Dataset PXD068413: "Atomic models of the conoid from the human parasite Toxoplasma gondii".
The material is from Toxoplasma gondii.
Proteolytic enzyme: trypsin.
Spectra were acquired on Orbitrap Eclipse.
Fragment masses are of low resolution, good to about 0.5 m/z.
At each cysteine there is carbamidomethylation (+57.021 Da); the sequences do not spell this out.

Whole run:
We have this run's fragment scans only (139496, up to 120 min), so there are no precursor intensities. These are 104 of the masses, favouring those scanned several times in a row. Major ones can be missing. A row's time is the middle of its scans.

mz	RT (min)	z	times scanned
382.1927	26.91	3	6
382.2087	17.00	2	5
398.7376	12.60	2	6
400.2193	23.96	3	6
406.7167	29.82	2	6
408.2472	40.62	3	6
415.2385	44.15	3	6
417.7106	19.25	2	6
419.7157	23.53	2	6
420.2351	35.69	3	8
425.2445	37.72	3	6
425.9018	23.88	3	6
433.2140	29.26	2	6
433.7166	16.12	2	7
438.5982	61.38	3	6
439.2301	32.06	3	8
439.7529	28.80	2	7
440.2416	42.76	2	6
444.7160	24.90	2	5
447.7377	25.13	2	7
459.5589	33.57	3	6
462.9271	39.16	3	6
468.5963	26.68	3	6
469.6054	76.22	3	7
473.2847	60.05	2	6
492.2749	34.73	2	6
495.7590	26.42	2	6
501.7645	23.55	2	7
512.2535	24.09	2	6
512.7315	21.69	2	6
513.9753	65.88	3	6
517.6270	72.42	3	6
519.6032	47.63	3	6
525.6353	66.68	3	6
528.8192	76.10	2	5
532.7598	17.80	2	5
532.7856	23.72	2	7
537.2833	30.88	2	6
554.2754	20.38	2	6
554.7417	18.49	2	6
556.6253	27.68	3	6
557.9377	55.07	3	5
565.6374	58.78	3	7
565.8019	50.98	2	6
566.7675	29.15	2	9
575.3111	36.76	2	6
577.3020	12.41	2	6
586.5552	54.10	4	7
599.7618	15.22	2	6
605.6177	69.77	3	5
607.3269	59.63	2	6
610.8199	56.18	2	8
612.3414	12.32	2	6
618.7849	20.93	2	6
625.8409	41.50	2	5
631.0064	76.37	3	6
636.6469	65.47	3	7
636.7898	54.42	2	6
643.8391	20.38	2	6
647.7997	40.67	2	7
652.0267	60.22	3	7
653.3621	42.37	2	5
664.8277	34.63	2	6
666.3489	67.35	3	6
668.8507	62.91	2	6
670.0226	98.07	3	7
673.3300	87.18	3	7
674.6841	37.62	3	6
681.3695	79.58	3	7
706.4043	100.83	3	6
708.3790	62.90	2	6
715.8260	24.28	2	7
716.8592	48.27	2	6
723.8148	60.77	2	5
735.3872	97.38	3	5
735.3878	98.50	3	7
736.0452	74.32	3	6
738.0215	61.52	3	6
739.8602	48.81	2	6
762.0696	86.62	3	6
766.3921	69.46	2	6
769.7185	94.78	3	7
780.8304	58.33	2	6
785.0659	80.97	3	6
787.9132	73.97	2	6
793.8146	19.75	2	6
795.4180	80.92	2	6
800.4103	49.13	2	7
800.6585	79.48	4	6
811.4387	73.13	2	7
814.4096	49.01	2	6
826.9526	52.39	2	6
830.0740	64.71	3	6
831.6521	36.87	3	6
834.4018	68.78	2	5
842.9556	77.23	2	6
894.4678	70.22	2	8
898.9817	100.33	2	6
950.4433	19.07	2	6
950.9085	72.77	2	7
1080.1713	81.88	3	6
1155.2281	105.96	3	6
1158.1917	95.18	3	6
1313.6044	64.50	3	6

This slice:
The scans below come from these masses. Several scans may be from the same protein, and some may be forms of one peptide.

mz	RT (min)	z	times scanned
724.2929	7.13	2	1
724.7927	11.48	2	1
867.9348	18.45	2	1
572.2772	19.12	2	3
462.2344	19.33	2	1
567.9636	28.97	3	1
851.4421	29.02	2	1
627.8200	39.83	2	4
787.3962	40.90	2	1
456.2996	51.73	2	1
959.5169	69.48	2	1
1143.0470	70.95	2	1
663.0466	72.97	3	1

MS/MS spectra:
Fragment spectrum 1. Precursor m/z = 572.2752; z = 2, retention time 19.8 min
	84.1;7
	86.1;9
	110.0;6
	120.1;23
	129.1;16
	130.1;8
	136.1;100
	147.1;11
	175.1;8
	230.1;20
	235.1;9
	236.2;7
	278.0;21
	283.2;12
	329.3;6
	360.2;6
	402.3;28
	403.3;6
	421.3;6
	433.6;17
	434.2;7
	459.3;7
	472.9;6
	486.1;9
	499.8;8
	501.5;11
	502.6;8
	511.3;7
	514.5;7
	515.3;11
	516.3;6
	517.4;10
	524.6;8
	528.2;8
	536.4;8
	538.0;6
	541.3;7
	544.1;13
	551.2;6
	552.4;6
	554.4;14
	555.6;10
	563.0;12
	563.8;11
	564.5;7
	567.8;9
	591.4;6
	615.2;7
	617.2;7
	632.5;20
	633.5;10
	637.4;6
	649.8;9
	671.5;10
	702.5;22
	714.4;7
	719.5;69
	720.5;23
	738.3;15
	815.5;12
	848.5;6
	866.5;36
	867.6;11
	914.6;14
Rank 1: GGYFSDDVRK
Certainty: 0.99
From: Transmembrane protein (TGME49_233220, S8F2E2)
Fragment ions:
147.1  y1
402.3  y3
517.4  y4
632.5  y5
719.5  y6
360.2  y6^2+
866.5  y7
515.3  y8^2+
544.1  y9^2+
278.0  b3
129.1  y1-H2O
702.5  y6-NH3
848.5  y7-H2O
714.4  a7
120.1  immonium F
136.1  immonium Y
403.3  y3 isotope
633.5  y5 isotope
720.5  y6 isotope
867.6  y7 isotope

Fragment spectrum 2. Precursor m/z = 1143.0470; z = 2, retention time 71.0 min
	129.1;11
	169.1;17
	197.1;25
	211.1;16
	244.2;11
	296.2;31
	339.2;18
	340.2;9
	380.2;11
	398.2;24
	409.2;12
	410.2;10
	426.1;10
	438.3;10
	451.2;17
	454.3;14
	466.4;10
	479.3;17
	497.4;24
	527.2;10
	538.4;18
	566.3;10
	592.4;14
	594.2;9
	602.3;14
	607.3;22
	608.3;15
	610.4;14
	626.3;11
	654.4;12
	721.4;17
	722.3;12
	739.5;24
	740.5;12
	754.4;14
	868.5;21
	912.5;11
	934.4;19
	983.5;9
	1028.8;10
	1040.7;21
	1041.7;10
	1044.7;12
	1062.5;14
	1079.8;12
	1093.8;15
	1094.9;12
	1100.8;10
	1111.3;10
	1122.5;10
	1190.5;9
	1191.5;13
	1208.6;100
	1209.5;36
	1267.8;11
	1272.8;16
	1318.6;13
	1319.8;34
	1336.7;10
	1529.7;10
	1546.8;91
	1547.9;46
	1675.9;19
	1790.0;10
Rank 1: GGSPVVLEPIQPAGDNFCGDQK
Certainty: 0.99
From: Transmembrane protein (TGME49_233220, S8F2E2)
Fragment ions:
607.3  y5
754.4  y6
868.5  y7
983.5  y8
1208.6  y11
1336.7  y12
1546.8  y14
1675.9  y15
398.2  b5
497.4  b6
610.4  b7
739.5  b8
1191.5  y11-NH3
1529.7  y14-NH3
380.2  b5-H2O
479.3  b6-H2O
592.4  b7-H2O
721.4  b8-H2O
740.5  b8 isotope
1209.5  y11 isotope
1547.9  y14 isotope

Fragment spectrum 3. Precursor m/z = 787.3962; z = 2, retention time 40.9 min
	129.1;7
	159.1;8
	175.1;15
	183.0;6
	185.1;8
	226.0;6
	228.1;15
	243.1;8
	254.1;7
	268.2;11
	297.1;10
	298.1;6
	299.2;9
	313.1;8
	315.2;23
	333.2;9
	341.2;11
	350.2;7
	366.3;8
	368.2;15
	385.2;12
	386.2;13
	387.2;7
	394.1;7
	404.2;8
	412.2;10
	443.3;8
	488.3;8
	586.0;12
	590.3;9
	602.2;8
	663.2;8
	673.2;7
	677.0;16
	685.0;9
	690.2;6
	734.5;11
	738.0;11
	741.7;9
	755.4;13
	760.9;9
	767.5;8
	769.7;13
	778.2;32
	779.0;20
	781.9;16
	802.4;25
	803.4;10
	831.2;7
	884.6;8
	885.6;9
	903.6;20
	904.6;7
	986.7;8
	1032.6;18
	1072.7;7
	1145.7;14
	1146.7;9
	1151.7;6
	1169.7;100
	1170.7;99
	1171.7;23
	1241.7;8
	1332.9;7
Rank 1: QNSVLETPDVSQTR
Certainty: 0.99
From: Transmembrane protein (TGME49_233220, S8F2E2)
Fragment ions:
175.1  y1
404.2  y3
590.3  y5
802.4  y7
903.6  y8
1032.6  y9
1145.7  y10
243.1  b2
885.6  y8-H2O
313.1  b3-NH3
412.2  b4-NH3
755.4  b7-NH3
778.2  prec-H2O^2+
803.4  y7 isotope
904.6  y8 isotope
1146.7  y10 isotope

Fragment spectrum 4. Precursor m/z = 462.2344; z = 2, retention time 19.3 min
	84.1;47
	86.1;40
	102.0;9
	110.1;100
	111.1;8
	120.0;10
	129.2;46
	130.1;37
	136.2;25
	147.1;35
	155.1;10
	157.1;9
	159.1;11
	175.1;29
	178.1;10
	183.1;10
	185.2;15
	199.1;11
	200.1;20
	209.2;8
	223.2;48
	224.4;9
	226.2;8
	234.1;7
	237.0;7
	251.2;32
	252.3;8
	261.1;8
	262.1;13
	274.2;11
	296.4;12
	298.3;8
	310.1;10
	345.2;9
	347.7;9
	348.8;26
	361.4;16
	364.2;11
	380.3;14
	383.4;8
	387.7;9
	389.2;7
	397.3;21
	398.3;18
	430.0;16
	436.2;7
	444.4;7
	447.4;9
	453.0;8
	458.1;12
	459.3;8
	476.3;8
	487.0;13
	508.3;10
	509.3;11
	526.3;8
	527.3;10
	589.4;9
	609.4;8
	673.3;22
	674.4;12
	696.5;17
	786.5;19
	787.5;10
Rank 1: HLFESYK
Certainty: 0.99
From: Transmembrane protein (TGME49_233220, S8F2E2)
Fragment ions:
147.1  y1
310.1  y2
397.3  y3
526.3  y4
673.3  y5
786.5  y6
251.2  b2
398.3  b3
527.3  b4
389.2  b6^2+
129.2  y1-H2O
508.3  y4-H2O
234.1  b2-NH3
223.2  a2
509.3  b4-H2O or y4-NH3
86.1  immonium L/I
120.0  immonium F
136.2  immonium Y
674.4  y5 isotope
787.5  y6 isotope

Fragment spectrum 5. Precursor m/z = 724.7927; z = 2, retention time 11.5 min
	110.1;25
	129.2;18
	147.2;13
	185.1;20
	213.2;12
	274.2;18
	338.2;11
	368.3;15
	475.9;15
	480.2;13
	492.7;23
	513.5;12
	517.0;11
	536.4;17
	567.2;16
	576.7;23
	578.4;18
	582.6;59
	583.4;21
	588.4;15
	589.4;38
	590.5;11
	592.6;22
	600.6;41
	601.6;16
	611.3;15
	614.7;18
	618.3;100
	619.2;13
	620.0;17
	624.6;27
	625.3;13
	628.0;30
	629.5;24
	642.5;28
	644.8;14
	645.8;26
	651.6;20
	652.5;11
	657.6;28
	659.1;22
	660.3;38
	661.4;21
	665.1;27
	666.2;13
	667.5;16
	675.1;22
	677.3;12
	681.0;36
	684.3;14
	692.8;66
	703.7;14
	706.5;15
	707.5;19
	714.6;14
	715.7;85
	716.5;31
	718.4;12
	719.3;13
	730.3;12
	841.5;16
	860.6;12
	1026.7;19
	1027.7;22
Rank 1: SADASGTQGSAM[+15.9949]PHD at M+1
Certainty: 0.98
From: Transmembrane protein (TGME49_233220, S8F2E2)
Fragment ions:
368.3  y3
730.3  y7
480.2  y9^2+
681.0  y14^2+
274.2  b3
718.4  b8
715.7  prec-H2O^2+
110.1  immonium H

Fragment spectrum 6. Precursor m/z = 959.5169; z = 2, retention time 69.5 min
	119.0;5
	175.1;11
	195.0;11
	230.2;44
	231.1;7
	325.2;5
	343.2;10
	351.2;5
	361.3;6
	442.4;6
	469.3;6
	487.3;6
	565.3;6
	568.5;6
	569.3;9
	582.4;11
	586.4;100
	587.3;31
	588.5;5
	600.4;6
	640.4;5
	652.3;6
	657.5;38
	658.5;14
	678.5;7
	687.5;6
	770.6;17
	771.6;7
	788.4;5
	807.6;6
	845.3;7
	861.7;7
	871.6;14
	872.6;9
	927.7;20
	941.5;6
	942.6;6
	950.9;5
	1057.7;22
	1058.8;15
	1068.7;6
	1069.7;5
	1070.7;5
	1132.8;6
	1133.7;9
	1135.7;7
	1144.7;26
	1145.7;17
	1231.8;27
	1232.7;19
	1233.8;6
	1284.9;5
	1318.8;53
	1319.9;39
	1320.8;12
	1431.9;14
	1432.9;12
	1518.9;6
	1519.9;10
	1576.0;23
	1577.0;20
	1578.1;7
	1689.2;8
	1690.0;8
Rank 1: TQLGSLSSSVSTLAPGASVR
Certainty: 0.99
From: Transmembrane protein (TGME49_233220, S8F2E2)
Fragment ions:
175.1  y1
361.3  y3
586.4  y6
657.5  y7
770.6  y8
871.6  y9
1057.7  y11
1144.7  y12
1231.8  y13
1318.8  y14
1431.9  y15
1518.9  y16
1576.0  y17
788.4  y17^2+
845.3  y18^2+
230.2  b2
343.2  b3
487.3  b5
600.4  b6
687.5  b7
861.7  b9
568.5  y6-H2O
569.3  y6-NH3
640.4  y7-NH3
941.5  y10-NH3
325.2  b3-H2O
469.3  b5-H2O
582.4  b6-H2O
587.3  y6 isotope
658.5  y7 isotope
771.6  y8 isotope
872.6  y9 isotope
1058.8  y11 isotope
1145.7  y12 isotope
1232.7  y13 isotope
1319.9  y14 isotope
1432.9  y15 isotope
1577.0  y17 isotope

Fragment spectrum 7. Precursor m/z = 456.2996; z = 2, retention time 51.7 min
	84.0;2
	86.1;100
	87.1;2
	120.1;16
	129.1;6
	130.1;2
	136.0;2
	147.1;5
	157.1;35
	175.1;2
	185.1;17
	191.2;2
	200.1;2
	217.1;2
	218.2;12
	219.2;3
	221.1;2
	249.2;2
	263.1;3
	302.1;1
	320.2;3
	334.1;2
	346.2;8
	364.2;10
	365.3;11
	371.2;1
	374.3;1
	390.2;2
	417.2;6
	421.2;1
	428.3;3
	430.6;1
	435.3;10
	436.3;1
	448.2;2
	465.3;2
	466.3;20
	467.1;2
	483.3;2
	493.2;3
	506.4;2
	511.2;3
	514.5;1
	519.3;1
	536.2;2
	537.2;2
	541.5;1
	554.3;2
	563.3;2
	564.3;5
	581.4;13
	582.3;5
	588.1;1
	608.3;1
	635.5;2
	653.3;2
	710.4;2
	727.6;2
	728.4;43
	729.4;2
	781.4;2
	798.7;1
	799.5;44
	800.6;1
Rank 1: LASVLPLAK
Certainty: 0.99
From: Vacuolar protein sorting 16, putative (TGME49_320670, A0A125YWI2)
Fragment ions:
147.1  y1
218.2  y2
428.3  y4
727.6  y7
364.2  y7^2+
185.1  b2
371.2  b4
581.4  b6
129.1  y1-H2O
200.1  y2-H2O
710.4  y7-NH3
781.4  y8-NH3
466.3  b5-H2O
563.3  b6-H2O
157.1  a2
467.1  b5-H2O isotope
582.3  b6 isotope

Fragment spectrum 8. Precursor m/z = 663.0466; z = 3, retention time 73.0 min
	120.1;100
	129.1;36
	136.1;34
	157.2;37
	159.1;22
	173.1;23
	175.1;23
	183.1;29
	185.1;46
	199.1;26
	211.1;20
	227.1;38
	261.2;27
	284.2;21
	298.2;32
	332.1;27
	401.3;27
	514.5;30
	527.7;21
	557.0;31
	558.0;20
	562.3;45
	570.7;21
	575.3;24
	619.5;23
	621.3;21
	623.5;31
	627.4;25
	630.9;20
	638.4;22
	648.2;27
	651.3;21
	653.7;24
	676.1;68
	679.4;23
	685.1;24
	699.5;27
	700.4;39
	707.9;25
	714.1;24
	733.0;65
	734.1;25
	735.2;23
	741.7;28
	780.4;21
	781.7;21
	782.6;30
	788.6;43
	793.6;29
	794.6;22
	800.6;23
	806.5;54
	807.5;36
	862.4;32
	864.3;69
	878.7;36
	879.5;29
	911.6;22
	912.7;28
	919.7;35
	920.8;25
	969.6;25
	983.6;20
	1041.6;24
Rank 1: LALASSESPLVLGSPPALHK
Certainty: 0.90
From: Vacuolar protein sorting 16, putative (TGME49_320670, A0A125YWI2)
Fragment ions:
284.2  y2
199.1  y3^2+
806.5  y8
919.7  y9
185.1  b2
298.2  b3
969.6  b10
129.1  y1-H2O
157.2  a2
920.8  y9 isotope

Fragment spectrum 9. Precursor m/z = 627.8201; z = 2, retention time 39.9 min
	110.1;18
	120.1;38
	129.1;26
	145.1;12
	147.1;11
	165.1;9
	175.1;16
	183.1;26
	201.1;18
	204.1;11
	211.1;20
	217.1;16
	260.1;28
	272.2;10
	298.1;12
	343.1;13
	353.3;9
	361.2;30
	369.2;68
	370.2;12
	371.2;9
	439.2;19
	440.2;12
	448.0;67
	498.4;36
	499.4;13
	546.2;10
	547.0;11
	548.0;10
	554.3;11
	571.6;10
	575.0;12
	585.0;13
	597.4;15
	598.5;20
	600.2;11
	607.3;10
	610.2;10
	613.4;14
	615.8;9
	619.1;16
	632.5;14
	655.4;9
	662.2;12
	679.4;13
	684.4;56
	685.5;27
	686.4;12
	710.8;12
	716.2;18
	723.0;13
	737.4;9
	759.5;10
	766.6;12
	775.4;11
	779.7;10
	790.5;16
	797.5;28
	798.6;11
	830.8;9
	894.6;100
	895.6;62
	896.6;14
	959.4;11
Rank 1: SGDTPLSVEPPR
Certainty: 0.99
From: Transmembrane protein (TGME49_233220, S8F2E2)
Fragment ions:
175.1  y1
272.2  y2
369.2  y3
498.4  y4
597.4  y5
684.4  y6
797.5  y7
894.6  y8
448.0  y8^2+
145.1  b2
260.1  b3
361.2  b4
619.1  prec-H2O^2+
370.2  y3 isotope
499.4  y4 isotope
685.5  y6 isotope
798.6  y7 isotope
895.6  y8 isotope

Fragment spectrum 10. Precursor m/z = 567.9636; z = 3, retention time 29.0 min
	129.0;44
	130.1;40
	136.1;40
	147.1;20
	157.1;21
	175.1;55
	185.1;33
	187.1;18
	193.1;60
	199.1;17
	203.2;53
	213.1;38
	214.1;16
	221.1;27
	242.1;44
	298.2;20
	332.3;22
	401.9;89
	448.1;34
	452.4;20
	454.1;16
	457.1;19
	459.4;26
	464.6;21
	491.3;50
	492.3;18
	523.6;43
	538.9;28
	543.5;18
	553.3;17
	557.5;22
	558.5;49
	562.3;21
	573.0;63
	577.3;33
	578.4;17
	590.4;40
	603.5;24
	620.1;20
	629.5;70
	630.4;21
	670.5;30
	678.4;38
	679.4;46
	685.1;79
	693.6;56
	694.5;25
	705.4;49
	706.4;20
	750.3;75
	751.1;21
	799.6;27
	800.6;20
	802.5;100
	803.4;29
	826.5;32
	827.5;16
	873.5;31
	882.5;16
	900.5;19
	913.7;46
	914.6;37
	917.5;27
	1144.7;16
Relative to scan 3, this peptide measures about 128.09 Da heavier. Recurring here: that scan's y1, y5 and y7.
Rank 1: KQNSVLETPDVSQTR
Certainty: 0.99
From: Transmembrane protein (TGME49_233220, S8F2E2)
Fragment ions:
175.1  y1
491.3  y4
590.4  y5
705.4  y6
802.5  y7
401.9  y7^2+
452.4  y8^2+
129.0  b2^2+
670.5  b6
799.6  b7
900.5  b8
157.1  y1-H2O
882.5  b8-H2O
562.3  prec-H2O^3+
492.3  y4 isotope
706.4  y6 isotope
803.4  y7 isotope

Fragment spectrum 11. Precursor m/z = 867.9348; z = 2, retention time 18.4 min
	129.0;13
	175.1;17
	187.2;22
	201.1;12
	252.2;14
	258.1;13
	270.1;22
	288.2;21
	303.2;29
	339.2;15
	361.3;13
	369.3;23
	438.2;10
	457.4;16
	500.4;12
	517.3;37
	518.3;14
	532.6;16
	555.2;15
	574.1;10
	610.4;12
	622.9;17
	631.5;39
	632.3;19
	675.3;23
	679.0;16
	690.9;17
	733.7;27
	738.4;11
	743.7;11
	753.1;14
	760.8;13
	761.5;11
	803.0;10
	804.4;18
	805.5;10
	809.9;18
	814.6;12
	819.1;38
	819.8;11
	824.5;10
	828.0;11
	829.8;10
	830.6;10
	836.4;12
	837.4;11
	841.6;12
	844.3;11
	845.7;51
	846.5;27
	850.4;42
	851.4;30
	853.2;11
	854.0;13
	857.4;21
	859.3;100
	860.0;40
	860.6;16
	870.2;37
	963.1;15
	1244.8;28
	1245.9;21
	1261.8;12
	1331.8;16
Rank 1: VSTVSPTTSVSGDRGER
Certainty: 0.99
From: Transmembrane protein (TGME49_233220, S8F2E2)
Fragment ions:
175.1  y1
361.3  y3
517.3  y4
632.3  y5
438.2  y8^2+
1261.8  y12
631.5  y12^2+
187.2  b2
288.2  b3
270.1  b3-H2O
369.3  b4-H2O
859.3  prec-H2O^2+
518.3  y4 isotope

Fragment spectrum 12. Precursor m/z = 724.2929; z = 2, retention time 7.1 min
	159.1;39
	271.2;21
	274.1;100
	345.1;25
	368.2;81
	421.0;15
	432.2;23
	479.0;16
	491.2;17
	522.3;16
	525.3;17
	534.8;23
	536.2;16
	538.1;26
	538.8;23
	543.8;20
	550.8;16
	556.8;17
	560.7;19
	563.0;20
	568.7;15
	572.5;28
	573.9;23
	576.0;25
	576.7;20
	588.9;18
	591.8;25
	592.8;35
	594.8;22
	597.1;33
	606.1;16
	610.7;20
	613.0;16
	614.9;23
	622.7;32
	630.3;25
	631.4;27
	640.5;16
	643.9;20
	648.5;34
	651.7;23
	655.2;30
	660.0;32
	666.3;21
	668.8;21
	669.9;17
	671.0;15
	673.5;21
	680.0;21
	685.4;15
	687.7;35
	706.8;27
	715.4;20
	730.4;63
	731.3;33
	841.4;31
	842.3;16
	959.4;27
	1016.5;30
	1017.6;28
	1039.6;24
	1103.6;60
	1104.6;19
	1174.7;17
Rank 1: SADASGTQGSAM[+15.9949]PHD
Certainty: 0.99
From: Transmembrane protein (TGME49_233220, S8F2E2)
Fragment ions:
271.2  y2
368.2  y3
730.4  y7
959.4  y9
1016.5  y10
1103.6  y11
159.1  b2
274.1  b3
345.1  b4
432.2  b5
655.2  y6-H2O
841.4  y8-NH3
715.4  prec-H2O^2+
731.3  y7 isotope
842.3  y8-NH3 isotope
1104.6  y11 isotope

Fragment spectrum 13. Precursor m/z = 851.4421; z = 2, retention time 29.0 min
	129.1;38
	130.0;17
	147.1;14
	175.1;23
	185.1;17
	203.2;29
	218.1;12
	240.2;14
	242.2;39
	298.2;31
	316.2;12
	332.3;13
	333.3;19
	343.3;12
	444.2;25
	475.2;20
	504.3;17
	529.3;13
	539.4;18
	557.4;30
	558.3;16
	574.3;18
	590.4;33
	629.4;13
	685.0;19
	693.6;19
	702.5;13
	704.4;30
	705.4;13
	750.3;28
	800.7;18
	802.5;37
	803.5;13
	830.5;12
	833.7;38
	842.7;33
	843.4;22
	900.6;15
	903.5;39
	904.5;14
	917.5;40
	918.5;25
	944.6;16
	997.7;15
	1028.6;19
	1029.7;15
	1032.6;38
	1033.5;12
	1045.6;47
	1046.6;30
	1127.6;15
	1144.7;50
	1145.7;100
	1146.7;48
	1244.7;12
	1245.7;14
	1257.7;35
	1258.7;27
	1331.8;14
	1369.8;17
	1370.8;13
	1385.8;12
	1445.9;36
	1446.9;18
The same neutral mass as scan 10, at another charge and at about the same time. The peaks in common include that scan's b8, y1, y5 and y7.
Rank 1: KQNSVLETPDVSQTR
Certainty: 0.99
From: Transmembrane protein (TGME49_233220, S8F2E2)
Fragment ions:
175.1  y1
590.4  y5
802.5  y7
903.5  y8
1032.6  y9
1145.7  y10
1244.7  y11
1331.8  y12
1445.9  y13
557.4  b5
900.6  b8
997.7  b9
1127.6  y10-H2O
240.2  b2-NH3
539.4  b5-H2O
343.3  a3
529.3  a5
842.7  prec-H2O^2+
803.5  y7 isotope
904.5  y8 isotope
1033.5  y9 isotope
1146.7  y10 isotope
1446.9  y13 isotope

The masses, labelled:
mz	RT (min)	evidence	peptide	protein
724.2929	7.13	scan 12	SADASGTQGSAM[+15.9949]PHD	Transmembrane protein (S8F2E2)
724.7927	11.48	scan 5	SADASGTQGSAM[+15.9949]PHD at M+1	Transmembrane protein (S8F2E2)
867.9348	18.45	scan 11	VSTVSPTTSVSGDRGER	Transmembrane protein (S8F2E2)
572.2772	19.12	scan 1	GGYFSDDVRK	Transmembrane protein (S8F2E2)
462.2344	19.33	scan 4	HLFESYK	Transmembrane protein (S8F2E2)
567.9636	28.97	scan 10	KQNSVLETPDVSQTR	Transmembrane protein (S8F2E2)
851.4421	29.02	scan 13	KQNSVLETPDVSQTR	Transmembrane protein (S8F2E2)
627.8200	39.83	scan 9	SGDTPLSVEPPR	Transmembrane protein (S8F2E2)
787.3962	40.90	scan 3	QNSVLETPDVSQTR	Transmembrane protein (S8F2E2)
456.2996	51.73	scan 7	LASVLPLAK	Vacuolar protein sorting 16, putative (A0A125YWI2)
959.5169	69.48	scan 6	TQLGSLSSSVSTLAPGASVR	Transmembrane protein (S8F2E2)
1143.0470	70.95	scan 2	GGSPVVLEPIQPAGDNFCGDQK	Transmembrane protein (S8F2E2)
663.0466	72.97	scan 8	LALASSESPLVLGSPPALHK	Vacuolar protein sorting 16, putative (A0A125YWI2)

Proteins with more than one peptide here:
- Scans 1, 2, 3, 4, 5, 6, 9, 10, 11, 12 and 13: 9 peptides of Transmembrane protein (TGME49_233220, S8F2E2). These scans cover residues 1195-1214, 1224-1233, 1282-1354 and 1462-1476 of its 1476 residues.
- Scans 7 and 8: 2 peptides of Vacuolar protein sorting 16, putative (TGME49_320670, A0A125YWI2). These scans cover residues 561-580 and 586-594 of its 920 residues.